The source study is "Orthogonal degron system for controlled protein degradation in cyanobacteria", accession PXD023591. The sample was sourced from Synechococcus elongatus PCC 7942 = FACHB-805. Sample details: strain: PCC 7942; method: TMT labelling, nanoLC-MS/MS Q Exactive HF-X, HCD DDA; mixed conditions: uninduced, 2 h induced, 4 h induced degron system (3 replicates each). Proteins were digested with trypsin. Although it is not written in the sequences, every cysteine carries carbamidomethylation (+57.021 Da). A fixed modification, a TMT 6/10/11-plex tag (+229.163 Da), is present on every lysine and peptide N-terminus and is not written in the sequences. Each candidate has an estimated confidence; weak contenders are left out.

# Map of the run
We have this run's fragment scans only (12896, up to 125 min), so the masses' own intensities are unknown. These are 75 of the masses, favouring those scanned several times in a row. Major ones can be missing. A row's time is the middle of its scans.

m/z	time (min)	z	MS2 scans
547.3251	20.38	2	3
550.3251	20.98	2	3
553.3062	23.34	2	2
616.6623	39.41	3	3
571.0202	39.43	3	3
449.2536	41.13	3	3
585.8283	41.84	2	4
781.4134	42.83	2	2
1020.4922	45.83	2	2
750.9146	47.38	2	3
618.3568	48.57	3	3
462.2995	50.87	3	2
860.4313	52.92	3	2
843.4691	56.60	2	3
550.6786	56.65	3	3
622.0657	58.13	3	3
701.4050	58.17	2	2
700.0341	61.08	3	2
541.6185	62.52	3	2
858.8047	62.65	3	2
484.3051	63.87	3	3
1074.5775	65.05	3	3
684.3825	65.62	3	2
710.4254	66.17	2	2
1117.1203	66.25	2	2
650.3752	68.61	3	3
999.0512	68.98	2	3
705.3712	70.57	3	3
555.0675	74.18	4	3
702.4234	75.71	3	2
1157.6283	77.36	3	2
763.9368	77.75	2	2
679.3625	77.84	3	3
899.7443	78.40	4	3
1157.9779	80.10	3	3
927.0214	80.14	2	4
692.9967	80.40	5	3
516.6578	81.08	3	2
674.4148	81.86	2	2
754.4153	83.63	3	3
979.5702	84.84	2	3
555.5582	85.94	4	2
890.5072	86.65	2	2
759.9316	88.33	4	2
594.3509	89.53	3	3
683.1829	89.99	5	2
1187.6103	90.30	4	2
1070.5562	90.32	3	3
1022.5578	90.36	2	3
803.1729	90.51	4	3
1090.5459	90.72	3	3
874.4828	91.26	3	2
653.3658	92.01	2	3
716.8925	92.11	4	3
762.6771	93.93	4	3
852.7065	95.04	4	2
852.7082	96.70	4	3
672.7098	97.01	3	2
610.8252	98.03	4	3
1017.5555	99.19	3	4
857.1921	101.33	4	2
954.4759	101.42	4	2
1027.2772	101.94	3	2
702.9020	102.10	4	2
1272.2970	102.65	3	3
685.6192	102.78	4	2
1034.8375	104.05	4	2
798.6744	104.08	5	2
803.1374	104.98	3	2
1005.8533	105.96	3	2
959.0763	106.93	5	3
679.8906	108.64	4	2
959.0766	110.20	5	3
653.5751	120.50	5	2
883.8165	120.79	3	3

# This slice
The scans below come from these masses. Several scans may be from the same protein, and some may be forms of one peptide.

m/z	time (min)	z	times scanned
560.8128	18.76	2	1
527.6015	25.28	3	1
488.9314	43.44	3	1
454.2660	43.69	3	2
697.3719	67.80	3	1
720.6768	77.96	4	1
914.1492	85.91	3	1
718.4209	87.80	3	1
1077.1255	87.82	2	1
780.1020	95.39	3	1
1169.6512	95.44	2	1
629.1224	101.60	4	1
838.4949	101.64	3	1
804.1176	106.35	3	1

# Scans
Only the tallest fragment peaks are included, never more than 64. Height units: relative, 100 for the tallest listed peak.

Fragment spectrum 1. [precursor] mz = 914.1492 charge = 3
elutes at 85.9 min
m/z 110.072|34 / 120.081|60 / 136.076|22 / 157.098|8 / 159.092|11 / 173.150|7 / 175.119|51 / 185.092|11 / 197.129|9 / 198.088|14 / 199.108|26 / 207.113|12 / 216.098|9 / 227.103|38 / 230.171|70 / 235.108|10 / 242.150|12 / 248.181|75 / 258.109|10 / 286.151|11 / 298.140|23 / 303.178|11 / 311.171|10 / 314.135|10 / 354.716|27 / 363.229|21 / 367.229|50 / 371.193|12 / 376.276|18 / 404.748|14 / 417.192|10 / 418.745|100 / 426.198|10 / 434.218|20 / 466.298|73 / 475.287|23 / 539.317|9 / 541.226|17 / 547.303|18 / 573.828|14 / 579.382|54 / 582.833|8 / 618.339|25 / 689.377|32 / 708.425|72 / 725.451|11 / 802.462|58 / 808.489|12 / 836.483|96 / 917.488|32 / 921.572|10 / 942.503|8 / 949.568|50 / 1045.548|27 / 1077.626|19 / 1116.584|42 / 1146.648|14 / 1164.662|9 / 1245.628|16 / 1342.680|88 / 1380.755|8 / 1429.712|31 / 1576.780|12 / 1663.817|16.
Labelled peaks: y1 +R at 175.119 | y2 +Q at 303.178 | y3 +M at 434.218 | y4 +L at 547.303 | y5 +A at 618.339 | y6 +A at 689.377 | y7 +L at 802.462 | y8 +D at 917.488 | y9 +Q at 1045.548 | y10 +A at 1116.584 | y11 +E at 1245.628 | y12 +P at 1342.680 | y13 +S at 1429.712 | y14 +F at 1576.780 | y15 +S at 1663.817 | b1 +H at 367.229 | b2 +V at 466.298 | b3 +L at 579.382 | b4 +E at 708.425 | b4 2+ at 354.716 | b5 +Q at 836.483 | b5 2+ at 418.745 | b6 +L at 949.568 | b6 2+ at 475.287 | b7 +Q at 1077.626 | b7 2+ at 539.317 | b8 +S at 1164.662 | b8 2+ at 582.833 | y2-NH3 at 286.151 | y3-NH3 at 417.192 | b8-H2O at 1146.648 | b8-H2O 2+ at 573.828 | b10-H2O at 1380.755 | a5 at 808.489 | a6 at 921.572 | int(SP-CO) at 157.098 | int(SP) at 185.092 | int(QS-H2O) at 198.088 | int(PE-CO) at 199.108 | int(SF-CO) at 207.113 | int(QS) at 216.098 | int(PE) at 227.103 | int(SF) at 235.108 | int(QL) at 242.150 | int(EQ) at 258.109 | int(PEA) at 298.140 | int(SPE) at 314.135 | int(LEQ) at 371.193 | int(PEAQ) at 426.198 | int(PEAQD) at 541.226 | immonium H at 110.072 | immonium F at 120.081 | whole tag at 230.171
Sequence: HVLEQLQSFSPEAQDLAALMQR (confidence 99%)
Source protein: Fructose-1,6-bisphosphatase class 1 (fbp, Q59943)

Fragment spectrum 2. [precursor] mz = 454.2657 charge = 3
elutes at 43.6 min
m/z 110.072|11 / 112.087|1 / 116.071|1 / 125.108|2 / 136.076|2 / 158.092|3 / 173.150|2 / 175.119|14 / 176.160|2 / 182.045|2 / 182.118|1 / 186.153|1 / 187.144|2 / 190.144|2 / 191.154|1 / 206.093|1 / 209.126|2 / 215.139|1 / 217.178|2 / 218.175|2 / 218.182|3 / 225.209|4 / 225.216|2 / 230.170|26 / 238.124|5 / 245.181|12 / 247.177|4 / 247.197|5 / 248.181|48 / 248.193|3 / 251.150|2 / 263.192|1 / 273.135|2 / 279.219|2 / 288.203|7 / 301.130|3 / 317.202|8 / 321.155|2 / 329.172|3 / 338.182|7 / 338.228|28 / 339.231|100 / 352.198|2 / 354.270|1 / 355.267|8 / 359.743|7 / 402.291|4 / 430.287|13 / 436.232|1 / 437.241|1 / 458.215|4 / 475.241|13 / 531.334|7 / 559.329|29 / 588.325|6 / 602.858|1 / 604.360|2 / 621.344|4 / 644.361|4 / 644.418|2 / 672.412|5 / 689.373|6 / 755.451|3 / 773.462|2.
Labelled peaks: y1 +R at 175.119 | y2 +Y at 338.182 | y3 +H at 475.241 | y3 2+ at 238.124 | y4 +I at 588.325 | y5 +T at 689.373 | b1 +S at 317.202 | b2 +L at 430.287 | b3 +E at 559.329 | b4 +I at 672.412 | b5 +T at 773.462 | y1-NH3 at 158.092 | y2-NH3 at 321.155 | y3-NH3 at 458.215 | b5-H2O at 755.451 | a2 at 402.291 | a3 at 531.334 | a4 at 644.418 | int(TIH) at 352.198 | immonium H at 110.072 | immonium R-NH3 at 112.087 | immonium Y at 136.076 | whole tag at 230.170
Sequence: SLEITIHYR (confidence 99%)
Source protein: Aminopeptidase N (Synpcc7942_1136, Q31P53)

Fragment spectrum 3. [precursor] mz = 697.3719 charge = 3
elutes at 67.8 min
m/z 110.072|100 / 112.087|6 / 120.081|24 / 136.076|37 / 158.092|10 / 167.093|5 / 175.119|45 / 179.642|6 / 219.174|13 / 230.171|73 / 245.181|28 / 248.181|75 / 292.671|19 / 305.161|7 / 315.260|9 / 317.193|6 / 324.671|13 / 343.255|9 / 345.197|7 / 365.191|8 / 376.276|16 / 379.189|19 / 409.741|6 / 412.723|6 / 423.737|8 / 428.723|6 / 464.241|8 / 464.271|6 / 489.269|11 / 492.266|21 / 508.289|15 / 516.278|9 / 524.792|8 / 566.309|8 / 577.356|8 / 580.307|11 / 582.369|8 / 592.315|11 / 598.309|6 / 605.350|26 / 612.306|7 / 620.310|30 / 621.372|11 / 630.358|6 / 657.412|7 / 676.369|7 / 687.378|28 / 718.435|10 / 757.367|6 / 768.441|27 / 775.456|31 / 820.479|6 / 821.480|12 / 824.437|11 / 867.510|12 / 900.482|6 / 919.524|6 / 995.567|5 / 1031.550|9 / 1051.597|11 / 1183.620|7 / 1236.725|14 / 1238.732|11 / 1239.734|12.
Labelled peaks: y1 +R at 175.119 | y4 +SVF at 508.289 | y5 +I at 621.372 | y6 +F at 768.441 | y7 +V at 867.510 | y8 +Q at 995.567 | b3 2+ +RM[Oxidation]D at 324.671 | b8 2+ at 612.306 | y1-NH3 at 158.092 | y2-NH3 at 305.161 | b2-NH3 at 516.278 | b7-CH4SO at 1031.550 | immonium R-NH3 at 112.087 | immonium F at 120.081 | immonium Y at 136.076 | whole tag at 230.171
Sequence: RM[Oxidation]DVYANQVFISVFR (confidence 99%)
Source protein: Fructose-1,6-bisphosphatase class 1 (fbp, Q59943)

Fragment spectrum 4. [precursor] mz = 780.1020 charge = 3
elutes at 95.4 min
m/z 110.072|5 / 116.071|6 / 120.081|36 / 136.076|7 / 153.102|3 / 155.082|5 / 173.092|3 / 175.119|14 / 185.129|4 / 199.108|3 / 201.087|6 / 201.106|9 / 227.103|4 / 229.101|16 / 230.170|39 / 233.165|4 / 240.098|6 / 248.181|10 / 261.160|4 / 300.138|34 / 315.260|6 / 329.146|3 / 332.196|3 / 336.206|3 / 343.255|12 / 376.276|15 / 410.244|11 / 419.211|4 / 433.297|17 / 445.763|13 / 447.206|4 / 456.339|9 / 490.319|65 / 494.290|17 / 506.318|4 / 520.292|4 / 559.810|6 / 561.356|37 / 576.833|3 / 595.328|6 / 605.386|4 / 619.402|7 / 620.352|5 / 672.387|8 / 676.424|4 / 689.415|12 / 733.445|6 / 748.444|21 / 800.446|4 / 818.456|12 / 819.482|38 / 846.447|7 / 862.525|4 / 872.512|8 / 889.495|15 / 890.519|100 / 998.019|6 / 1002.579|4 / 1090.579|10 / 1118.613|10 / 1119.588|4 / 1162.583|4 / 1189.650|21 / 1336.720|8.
Labelled peaks: y1 +K at 376.276 | y2 +G at 433.297 | y3 +G at 490.319 | y4 +A at 561.356 | y5 +Q at 689.415 | y6 +E at 818.456 | y7 +A at 889.495 | y8 +L at 1002.579 | b1 +L at 343.255 | b2 +L at 456.339 | b3 +Y at 619.402 | b4 +E at 748.444 | b5 +A at 819.482 | b6 +A at 890.519 | b8 +PM at 1118.613 | b9 +A at 1189.650 | b10 +F at 1336.720 | y5-NH3 at 672.387 | y6-H2O at 800.446 | b6-H2O at 872.512 | a1 at 315.260 | a6 at 862.525 | int(EA-CO) at 173.092 | int(LA) at 185.129 | int(EA) at 201.087 | int(PM-CO) at 201.106 | int(PM) at 229.101 | int(FL-CO) at 233.165 | int(FL) at 261.160 | int(APM) at 300.138 | int(AEQ) at 329.146 | int(AFL) at 332.196 | int(PMAF) at 447.206 | immonium F at 120.081 | immonium Y at 136.076 | whole tag at 230.170
Sequence: LLYEAAPMAFLAEQAGGK (confidence 99%)
Source protein: Fructose-1,6-bisphosphatase class 1 (fbp, Q59943)

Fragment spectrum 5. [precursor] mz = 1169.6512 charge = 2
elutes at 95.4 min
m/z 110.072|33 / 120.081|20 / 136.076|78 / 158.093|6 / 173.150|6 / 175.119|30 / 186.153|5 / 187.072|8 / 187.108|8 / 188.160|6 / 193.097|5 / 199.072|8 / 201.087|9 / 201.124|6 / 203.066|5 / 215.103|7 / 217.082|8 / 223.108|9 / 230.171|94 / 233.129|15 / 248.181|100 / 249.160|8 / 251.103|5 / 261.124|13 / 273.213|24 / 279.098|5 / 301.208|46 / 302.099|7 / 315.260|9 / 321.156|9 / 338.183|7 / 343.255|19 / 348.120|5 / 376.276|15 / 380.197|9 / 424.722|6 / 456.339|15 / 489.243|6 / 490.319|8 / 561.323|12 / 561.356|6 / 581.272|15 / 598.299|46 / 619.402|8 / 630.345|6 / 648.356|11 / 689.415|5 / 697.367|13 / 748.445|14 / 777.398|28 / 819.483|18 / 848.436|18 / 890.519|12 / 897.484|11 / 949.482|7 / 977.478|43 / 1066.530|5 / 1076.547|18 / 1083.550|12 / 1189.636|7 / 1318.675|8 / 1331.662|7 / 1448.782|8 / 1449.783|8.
The same neutral mass as scan 4, at another charge and at about the same time. Recurring here: that scan's b3, b4, b5, b6, y1, y3, y4 and y5.
Labelled peaks: y1 +K at 376.276 | y3 +GG at 490.319 | y4 +A at 561.356 | y5 +Q at 689.415 | y12 at 1448.782 | b1 +L at 343.255 | b2 +L at 456.339 | b3 +Y at 619.402 | b4 +E at 748.445 | b5 +A at 819.483 | b6 +A at 890.519 | a1 at 315.260 | immonium F at 120.081 | immonium Y at 136.076 | whole tag at 230.171 | y12 iso1 at 1449.783
Sequence: LLYEAAPMAFLAEQAGGK (confidence 99%)
Source protein: Fructose-1,6-bisphosphatase class 1 (fbp, Q59943)

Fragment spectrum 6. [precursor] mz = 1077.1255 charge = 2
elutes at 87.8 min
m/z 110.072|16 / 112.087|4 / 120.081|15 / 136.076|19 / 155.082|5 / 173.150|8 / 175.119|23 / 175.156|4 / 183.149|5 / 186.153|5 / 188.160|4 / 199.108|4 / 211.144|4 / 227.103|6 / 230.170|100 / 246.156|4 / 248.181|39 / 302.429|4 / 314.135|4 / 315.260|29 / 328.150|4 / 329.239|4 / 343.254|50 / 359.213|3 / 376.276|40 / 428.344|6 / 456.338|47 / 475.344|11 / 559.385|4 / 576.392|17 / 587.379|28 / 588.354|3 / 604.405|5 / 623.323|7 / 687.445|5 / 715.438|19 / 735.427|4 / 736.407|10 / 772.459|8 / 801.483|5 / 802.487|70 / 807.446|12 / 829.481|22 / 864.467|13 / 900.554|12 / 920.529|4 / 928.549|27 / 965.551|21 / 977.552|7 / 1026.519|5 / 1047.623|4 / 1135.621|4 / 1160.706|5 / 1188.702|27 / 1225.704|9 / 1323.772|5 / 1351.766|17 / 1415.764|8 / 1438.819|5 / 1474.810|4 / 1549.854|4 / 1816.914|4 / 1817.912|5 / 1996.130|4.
Labelled peaks: y1 +K at 376.276 | y2 +V at 475.344 | y3 +T at 576.392 | y5 +PE at 802.487 | y6 +Y at 965.551 | y8 +FL at 1225.704 | y11 +GGV at 1438.819 | b1 +I at 343.254 | b2 +L at 456.338 | b3 +M at 587.379 | b4 +Q at 715.438 | b5 +G at 772.459 | b6 +G at 829.481 | b7 +V at 928.549 | b9 +FL at 1188.702 | b10 +Y at 1351.766 | y12-NH3 at 1549.854 | a1 at 315.260 | a2 at 428.344 | a3 at 559.385 | a4 at 687.445 | a6 at 801.483 | a7 at 900.554 | a9 at 1160.706 | a10 at 1323.772 | int(PE-CO) at 199.108 | int(PE) at 227.103 | int(PET) at 328.150 | immonium F at 120.081 | immonium Y at 136.076 | whole tag at 230.170
Sequence: ILMQGGVFLYPETVK (confidence 99%)
Source protein: Fructose-1,6-bisphosphatase class 1 (fbp, Q59943)

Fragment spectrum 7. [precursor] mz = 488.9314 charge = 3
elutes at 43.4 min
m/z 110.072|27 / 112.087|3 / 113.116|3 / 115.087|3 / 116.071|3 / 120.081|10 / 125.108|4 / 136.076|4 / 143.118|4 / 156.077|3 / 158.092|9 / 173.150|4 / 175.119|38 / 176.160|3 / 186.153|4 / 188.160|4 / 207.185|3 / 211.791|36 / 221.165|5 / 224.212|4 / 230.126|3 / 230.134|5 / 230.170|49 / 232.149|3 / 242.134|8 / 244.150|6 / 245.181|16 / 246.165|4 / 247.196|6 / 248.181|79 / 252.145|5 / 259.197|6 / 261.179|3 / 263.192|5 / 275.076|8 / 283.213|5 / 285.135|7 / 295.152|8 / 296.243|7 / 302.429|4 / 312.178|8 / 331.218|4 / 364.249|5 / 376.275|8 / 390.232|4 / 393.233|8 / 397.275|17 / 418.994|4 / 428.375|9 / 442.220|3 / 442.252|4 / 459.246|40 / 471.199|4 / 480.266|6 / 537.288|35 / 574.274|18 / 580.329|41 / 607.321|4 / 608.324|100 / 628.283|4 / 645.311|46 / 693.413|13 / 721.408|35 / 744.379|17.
Labelled peaks: y1 +R at 175.119 | y2 +H at 312.178 | y3 +F at 459.246 | y3 2+ at 230.126 | y4 +D at 574.274 | y5 +A at 645.311 | y6 +V at 744.379 | b1 +Y at 393.233 | b2 +S at 480.266 | b3 +G at 537.288 | b4 +A at 608.324 | b5 +L at 721.408 | y1-NH3 at 158.092 | y2-NH3 at 295.152 | y3-NH3 at 442.220 | y5-NH3 at 628.283 | a4 at 580.329 | a5 at 693.413 | int(FH) at 285.135 | int(ADFH) at 471.199 | immonium H at 110.072 | immonium R-NH3 at 112.087 | immonium F at 120.081 | immonium Y at 136.076 | whole tag at 230.170
Sequence: YSGALVADFHR (confidence 99%)
Source protein: Fructose-1,6-bisphosphatase class 1 (fbp, Q59943)

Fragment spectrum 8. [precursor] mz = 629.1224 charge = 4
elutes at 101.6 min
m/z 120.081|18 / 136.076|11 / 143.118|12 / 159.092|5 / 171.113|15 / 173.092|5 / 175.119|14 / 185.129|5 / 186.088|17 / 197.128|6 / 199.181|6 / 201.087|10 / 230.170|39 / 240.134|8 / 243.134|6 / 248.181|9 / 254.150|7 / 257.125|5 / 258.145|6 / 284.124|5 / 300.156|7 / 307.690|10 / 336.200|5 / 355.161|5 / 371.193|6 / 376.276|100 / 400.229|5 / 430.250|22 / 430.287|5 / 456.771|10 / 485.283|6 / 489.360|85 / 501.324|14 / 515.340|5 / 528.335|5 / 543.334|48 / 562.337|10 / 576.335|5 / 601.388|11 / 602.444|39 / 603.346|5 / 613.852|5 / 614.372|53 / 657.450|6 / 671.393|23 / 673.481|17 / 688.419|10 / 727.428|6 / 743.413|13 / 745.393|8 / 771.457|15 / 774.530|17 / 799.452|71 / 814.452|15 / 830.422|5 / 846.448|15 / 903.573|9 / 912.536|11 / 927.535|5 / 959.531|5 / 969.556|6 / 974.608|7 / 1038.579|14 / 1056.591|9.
Labelled peaks: y1 +K at 376.276 | y2 +I at 489.360 | y3 +L at 602.444 | y4 +A at 673.481 | y5 +T at 774.530 | y6 +E at 903.573 | y7 +A at 974.608 | b2 +AE at 430.250 | b3 +I at 543.334 | b4 +A at 614.372 | b5 +G at 671.393 | b6 +Q at 799.452 | b7 +L at 912.536 | b8 +G at 969.556 | b9 +S at 1056.591 | b9-H2O at 1038.579 | a3 at 515.340 | a6 at 771.457 | int(LG-CO) at 143.118 | int(LG) at 171.113 | int(TA) at 173.092 | int(IA) at 185.129 | int(GQ) at 186.088 | int(EA) at 201.087 | int(LGS-H2O) at 240.134 | int(EI) at 243.134 | int(AGQ) at 257.125 | int(LGS) at 258.145 | int(GLE) at 300.156 | int(EIAG) at 371.193 | whole tag at 230.170
Sequence: AEIAGQLGSIGLEAAETALIK (confidence 99%)
Source protein: Aminopeptidase N (Synpcc7942_1136, Q31P53)

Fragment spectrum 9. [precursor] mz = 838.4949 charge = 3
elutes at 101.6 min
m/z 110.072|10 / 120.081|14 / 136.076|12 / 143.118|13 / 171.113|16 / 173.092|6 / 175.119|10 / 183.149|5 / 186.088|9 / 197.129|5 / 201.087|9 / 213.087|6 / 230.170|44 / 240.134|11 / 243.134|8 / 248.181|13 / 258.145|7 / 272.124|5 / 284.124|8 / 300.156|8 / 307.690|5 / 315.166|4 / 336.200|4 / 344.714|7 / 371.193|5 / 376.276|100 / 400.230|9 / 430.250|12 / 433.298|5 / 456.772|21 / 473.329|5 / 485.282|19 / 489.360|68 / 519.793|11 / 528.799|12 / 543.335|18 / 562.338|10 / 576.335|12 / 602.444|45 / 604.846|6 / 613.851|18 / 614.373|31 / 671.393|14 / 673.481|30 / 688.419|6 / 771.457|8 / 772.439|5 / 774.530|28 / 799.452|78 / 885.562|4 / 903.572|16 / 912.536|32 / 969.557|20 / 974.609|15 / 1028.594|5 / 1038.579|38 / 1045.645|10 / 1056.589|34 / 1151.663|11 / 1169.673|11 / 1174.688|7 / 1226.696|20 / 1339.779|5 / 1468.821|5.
Same neutral mass as scan 8, at another charge and at about the same time. Shared peaks include scan 8's b9, y1, y2, y3, y4, y5, y6 and y7.
Labelled peaks: y1 +K at 376.276 | y2 +I at 489.360 | y3 +L at 602.444 | y4 +A at 673.481 | y5 +T at 774.530 | y6 +E at 903.572 | y7 +A at 974.609 | y8 +A at 1045.645 | y9 +E at 1174.688 | b2 +AE at 430.250 | b3 +I at 543.335 | b4 +A at 614.373 | b5 +G at 671.393 | b6 +Q at 799.452 | b7 +L at 912.536 | b8 +G at 969.557 | b9 +S at 1056.589 | b10 +I at 1169.673 | b11 +G at 1226.696 | b12 +L at 1339.779 | b13 +E at 1468.821 | y6-H2O at 885.562 | b9-H2O at 1038.579 | b10-H2O at 1151.663 | a6 at 771.457 | a9 at 1028.594 | int(LG-CO) at 143.118 | int(LG) at 171.113 | int(TA) at 173.092 | int(GQ) at 186.088 | int(EA) at 201.087 | int(LGS-H2O) at 240.134 | int(EI) at 243.134 | int(LGS) at 258.145 | int(EAA) at 272.124 | int(GLE) at 300.156 | int(GSIG) at 315.166 | int(EIAG) at 371.193 | whole tag at 230.170
Sequence: AEIAGQLGSIGLEAAETALIK (confidence 99%)
Source protein: Aminopeptidase N (Synpcc7942_1136, Q31P53)

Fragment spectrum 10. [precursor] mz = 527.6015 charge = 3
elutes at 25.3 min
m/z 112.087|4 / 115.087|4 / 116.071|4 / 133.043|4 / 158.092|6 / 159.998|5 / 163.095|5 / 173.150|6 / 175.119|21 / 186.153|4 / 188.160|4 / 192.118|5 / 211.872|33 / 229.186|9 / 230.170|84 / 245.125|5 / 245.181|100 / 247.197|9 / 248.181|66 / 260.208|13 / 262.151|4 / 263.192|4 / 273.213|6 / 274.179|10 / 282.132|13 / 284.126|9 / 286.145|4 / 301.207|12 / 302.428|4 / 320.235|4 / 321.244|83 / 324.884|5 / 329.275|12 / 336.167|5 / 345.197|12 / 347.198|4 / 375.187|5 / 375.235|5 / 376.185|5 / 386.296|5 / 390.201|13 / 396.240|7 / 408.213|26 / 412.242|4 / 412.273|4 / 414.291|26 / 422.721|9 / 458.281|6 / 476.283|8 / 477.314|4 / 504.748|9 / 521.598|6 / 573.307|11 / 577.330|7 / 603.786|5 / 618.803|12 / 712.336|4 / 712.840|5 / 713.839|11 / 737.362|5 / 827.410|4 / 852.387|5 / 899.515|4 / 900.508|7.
Labelled peaks: y1 +R at 175.119 | y2 +S at 262.151 | y3 +L at 375.235 | y4 +T at 476.283 | y5 +T at 577.330 | y6 +C at 737.362 | y7 +D at 852.387 | y8 2+ +R at 504.748 | y10 2+ +LD at 618.803 | b1 +D at 345.197 | b2 +L at 458.281 | b3 +D at 573.307 | b5 2+ +RD at 422.721 | b8 2+ +CTT at 603.786 | y1-NH3 at 158.092 | y2-NH3 at 245.125 | b5-NH3 at 827.410 | prec-H2O 3+ at 521.598 | immonium R-NH3 at 112.087 | immonium C(cam) at 133.043 | whole tag at 230.170
Sequence: DLDRDCTTLSR (confidence 99%)
Source protein: Fructose-1,6-bisphosphatase class 1 (fbp, Q59943)

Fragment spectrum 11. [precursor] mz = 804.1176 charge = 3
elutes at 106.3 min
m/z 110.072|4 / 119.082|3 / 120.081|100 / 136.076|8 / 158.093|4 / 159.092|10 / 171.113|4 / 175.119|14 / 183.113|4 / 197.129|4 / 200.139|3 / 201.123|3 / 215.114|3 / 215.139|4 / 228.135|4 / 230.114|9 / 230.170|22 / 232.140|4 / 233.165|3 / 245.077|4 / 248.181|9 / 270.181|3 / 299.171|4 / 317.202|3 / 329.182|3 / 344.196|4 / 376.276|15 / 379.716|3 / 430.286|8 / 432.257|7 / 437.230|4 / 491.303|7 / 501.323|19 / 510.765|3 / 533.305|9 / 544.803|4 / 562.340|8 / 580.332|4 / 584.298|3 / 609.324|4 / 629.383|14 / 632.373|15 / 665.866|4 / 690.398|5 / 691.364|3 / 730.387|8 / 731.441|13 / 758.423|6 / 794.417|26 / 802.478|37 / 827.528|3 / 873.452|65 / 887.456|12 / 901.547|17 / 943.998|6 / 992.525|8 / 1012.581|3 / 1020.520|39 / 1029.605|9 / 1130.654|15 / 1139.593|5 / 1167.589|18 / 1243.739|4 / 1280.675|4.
Labelled peaks: y1 +R at 175.119 | y2 +G at 232.140 | y4 +SL at 432.257 | y5 +T at 533.305 | y6 +V at 632.373 | y7 +V at 731.441 | y8 +A at 802.478 | y9 +V at 901.547 | y10 +Q at 1029.605 | y11 +T at 1130.654 | y12 +L at 1243.739 | b1 +S at 317.202 | b2 +L at 430.286 | b3 +A at 501.323 | b4 +Q at 629.383 | b5 +E at 758.423 | b6 +D at 873.452 | b7 +F at 1020.520 | b8 +F at 1167.589 | b9 +L at 1280.675 | y1-NH3 at 158.093 | y2-NH3 at 215.114 | y10-NH3 at 1012.581 | a7 at 992.525 | a8 at 1139.593 | int(VA) at 171.113 | int(VT-H2O) at 183.113 | int(LT-H2O) at 197.129 | int(QV-CO) at 200.139 | int(VT) at 201.123 | int(LT) at 215.139 | int(QV) at 228.135 | int(TQ) at 230.114 | int(ED) at 245.077 | int(VAV) at 270.181 | int(QVA) at 299.171 | int(TQV) at 329.182 | immonium F at 120.081 | whole tag at 230.170
Sequence: SLAQEDFFLTQVAVVTSLGR (confidence 90%)
Source protein: Aminopeptidase N (Synpcc7942_1136, Q31P53)

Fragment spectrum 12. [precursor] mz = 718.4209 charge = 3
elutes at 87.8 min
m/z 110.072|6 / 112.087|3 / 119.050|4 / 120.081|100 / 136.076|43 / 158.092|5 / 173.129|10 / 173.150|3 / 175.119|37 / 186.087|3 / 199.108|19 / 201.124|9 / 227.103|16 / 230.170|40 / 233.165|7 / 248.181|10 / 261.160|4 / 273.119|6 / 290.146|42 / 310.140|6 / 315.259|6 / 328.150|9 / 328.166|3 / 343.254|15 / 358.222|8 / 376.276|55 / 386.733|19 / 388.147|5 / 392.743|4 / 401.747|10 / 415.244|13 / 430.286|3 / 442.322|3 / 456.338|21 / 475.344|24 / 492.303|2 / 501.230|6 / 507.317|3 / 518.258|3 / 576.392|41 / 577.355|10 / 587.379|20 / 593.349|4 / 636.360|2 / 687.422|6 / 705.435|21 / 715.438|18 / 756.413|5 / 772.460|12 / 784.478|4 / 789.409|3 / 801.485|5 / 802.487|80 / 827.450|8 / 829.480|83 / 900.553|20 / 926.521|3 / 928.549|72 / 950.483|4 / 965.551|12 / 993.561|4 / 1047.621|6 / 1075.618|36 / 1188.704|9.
The same neutral mass as scan 6, at another charge and at about the same time. Shared peaks include that scan's b6, b7, b9, y1, y2, y3, y5 and y6.
Labelled peaks: y1 +K at 376.276 | y2 +V at 475.344 | y3 +T at 576.392 | y4 +E at 705.435 | y5 +P at 802.487 | y5 2+ at 401.747 | y6 +Y at 965.551 | b1 +I at 343.254 | b2 +L at 456.338 | b3 +M at 587.379 | b4 +Q at 715.438 | b5 +G at 772.460 | b6 +G at 829.480 | b7 +V at 928.549 | b8 +F at 1075.618 | b9 +L at 1188.704 | y4-H2O at 687.422 | y5-H2O at 784.478 | y5-H2O 2+ at 392.743 | a1 at 315.259 | a6 at 801.485 | a7 at 900.553 | a8 at 1047.621 | int(QG-CO) at 158.092 | int(TV-CO) at 173.129 | int(QG) at 186.087 | int(PE-CO) at 199.108 | int(TV) at 201.124 | int(PE) at 227.103 | int(FL-CO) at 233.165 | int(FL) at 261.160 | int(PET-H2O) at 310.140 | int(PET) at 328.150 | immonium F at 120.081 | immonium Y at 136.076 | whole tag at 230.170
Sequence: ILMQGGVFLYPETVK (confidence 99%)
Source protein: Fructose-1,6-bisphosphatase class 1 (fbp, Q59943)

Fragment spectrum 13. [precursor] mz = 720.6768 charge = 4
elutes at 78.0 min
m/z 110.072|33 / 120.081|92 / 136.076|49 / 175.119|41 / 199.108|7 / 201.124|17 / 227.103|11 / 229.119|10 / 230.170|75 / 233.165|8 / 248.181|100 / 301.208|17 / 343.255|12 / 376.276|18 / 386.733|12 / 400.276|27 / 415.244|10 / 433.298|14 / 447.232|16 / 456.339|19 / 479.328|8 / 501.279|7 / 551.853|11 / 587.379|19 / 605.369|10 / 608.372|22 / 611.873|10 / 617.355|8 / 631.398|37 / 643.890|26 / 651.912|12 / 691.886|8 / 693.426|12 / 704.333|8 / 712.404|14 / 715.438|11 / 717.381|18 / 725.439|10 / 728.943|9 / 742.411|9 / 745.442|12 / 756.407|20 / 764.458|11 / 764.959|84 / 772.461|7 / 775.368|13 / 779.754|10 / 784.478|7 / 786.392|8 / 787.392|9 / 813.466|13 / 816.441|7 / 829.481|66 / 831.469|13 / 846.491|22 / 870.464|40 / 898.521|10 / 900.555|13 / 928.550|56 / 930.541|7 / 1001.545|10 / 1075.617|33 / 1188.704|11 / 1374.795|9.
Compared with scan 12, the neutral mass is about 726.44 Da heavier. The peaks in common include scan 12's b3, b4, b5, b6, b7, b8, b9 and y1. Shifted by that mass, divided by the ion's charge: scan 12's y5 2+ to 764.959 (y10 2+ here).
Labelled peaks: y1 +K at 376.276 | y2 +G at 433.298 | y4 +PT at 631.398 | y5 +N at 745.442 | y6 2+ +K at 551.853 | y8 2+ +TV at 651.912 | y10 2+ +PE at 764.959 | y11 2+ +Y at 846.491 | b1 +I at 343.255 | b2 +L at 456.339 | b3 +M at 587.379 | b4 +Q at 715.438 | b5 +G at 772.461 | b6 +G at 829.481 | b7 +V at 928.550 | b8 +F at 1075.617 | b9 +L at 1188.704 | a7 at 900.555 | int(PT) at 199.108 | int(TV) at 201.124 | int(PE) at 227.103 | int(PETVK) at 784.478 | int(PETVKN) at 898.521 | immonium F at 120.081 | immonium Y at 136.076 | whole tag at 230.170
Sequence: ILMQGGVFLYPETVKNPTGK (confidence 99%)
Source protein: Fructose-1,6-bisphosphatase class 1 (fbp, Q59943)

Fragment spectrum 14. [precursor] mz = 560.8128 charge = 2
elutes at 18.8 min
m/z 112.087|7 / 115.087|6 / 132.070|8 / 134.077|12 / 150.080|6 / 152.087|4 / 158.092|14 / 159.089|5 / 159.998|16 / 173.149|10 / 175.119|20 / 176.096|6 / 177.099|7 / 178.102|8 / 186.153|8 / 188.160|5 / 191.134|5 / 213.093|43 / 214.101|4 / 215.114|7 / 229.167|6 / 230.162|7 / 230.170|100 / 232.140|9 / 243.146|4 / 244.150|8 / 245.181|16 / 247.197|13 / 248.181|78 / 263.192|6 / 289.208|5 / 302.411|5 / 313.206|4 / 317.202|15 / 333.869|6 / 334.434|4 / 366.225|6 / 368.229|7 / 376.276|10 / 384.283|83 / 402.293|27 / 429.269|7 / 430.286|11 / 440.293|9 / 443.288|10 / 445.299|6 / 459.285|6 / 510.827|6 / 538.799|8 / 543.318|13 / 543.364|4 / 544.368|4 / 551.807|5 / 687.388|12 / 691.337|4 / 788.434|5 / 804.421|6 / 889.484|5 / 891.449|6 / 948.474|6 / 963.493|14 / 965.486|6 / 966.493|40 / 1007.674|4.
Labelled peaks: y1 +R at 175.119 | y2 +G at 232.140 | y6 at 691.337 | y7 +I at 804.421 | b1 +S at 317.202 | b2 +I at 430.286 | b4 +EQ at 687.388 | b5 +T at 788.434 | b6 +T at 889.484 | y1-NH3 at 158.092 | y2-NH3 at 215.114 | a1 at 289.208 | a2 at 402.293 | prec-H2O 2+ at 551.807 | immonium R-NH3 at 112.087 | whole tag at 230.170
Sequence: SIEQTTGR (confidence 99%)
Source protein: Aminopeptidase N (Synpcc7942_1136, Q31P53)

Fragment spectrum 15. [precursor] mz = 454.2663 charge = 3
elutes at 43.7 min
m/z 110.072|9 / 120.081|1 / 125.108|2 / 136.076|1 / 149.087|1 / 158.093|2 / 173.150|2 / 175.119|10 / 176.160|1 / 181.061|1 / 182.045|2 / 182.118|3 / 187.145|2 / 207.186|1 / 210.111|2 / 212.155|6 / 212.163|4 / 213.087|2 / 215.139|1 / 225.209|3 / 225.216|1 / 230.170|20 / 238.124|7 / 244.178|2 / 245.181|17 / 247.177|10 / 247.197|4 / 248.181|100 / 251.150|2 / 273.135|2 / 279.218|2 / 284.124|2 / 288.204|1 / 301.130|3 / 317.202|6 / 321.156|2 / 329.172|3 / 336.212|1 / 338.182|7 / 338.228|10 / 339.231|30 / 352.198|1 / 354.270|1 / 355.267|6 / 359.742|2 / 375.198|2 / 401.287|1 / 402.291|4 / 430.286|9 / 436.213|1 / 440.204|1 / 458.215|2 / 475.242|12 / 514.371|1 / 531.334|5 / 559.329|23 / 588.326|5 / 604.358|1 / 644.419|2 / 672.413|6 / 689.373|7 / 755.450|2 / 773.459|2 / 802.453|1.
The same precursor as scan 2 and at about the same time. Recurring here: that scan's b4, b5, y1, y2, y3, y3 2+, y4 and y5.
Labelled peaks: y1 +R at 175.119 | y2 +Y at 338.182 | y3 +H at 475.242 | y3 2+ at 238.124 | y4 +I at 588.326 | y5 +T at 689.373 | y6 +I at 802.453 | b1 +S at 317.202 | b2 +L at 430.286 | b3 +E at 559.329 | b4 +I at 672.413 | b5 +T at 773.459 | y1-NH3 at 158.093 | y2-NH3 at 321.156 | y3-NH3 at 458.215 | b5-H2O at 755.450 | a2 at 402.291 | a3 at 531.334 | a4 at 644.419 | int(TIH) at 352.198 | immonium H at 110.072 | immonium Y at 136.076 | whole tag at 230.170
Sequence: SLEITIHYR (confidence 99%)
Source protein: Aminopeptidase N (Synpcc7942_1136, Q31P53)

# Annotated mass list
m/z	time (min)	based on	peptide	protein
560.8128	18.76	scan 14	SIEQTTGR	Aminopeptidase N (Q31P53)
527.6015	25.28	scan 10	DLDRDCTTLSR	fbp
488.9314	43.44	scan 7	YSGALVADFHR	fbp
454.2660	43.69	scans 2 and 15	SLEITIHYR	Aminopeptidase N (Q31P53)
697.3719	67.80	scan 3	RM[Oxidation]DVYANQVFISVFR	fbp
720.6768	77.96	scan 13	ILMQGGVFLYPETVKNPTGK	fbp
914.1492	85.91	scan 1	HVLEQLQSFSPEAQDLAALMQR	fbp
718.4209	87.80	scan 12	ILMQGGVFLYPETVK	fbp
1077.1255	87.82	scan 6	ILMQGGVFLYPETVK	fbp
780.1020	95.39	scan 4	LLYEAAPMAFLAEQAGGK	fbp
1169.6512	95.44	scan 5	LLYEAAPMAFLAEQAGGK	fbp
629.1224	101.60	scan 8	AEIAGQLGSIGLEAAETALIK	Aminopeptidase N (Q31P53)
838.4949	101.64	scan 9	AEIAGQLGSIGLEAAETALIK	Aminopeptidase N (Q31P53)
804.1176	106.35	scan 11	SLAQEDFFLTQVAVVTSLGR	Aminopeptidase N (Q31P53)

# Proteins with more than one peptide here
- Scans 1, 3, 4, 5, 6, 7, 10, 12 and 13: 7 peptides of Fructose-1,6-bisphosphatase class 1 (fbp, Q59943). These scans cover residues 13-45, 82-96, 252-282 and 285-302 of its 344 residues.
- Scans 2, 8, 9, 11, 14 and 15: 4 peptides of Aminopeptidase N (Synpcc7942_1136, Q31P53). These scans cover residues 112-120, 440-447, 608-628 and 775-794 of its 865 residues.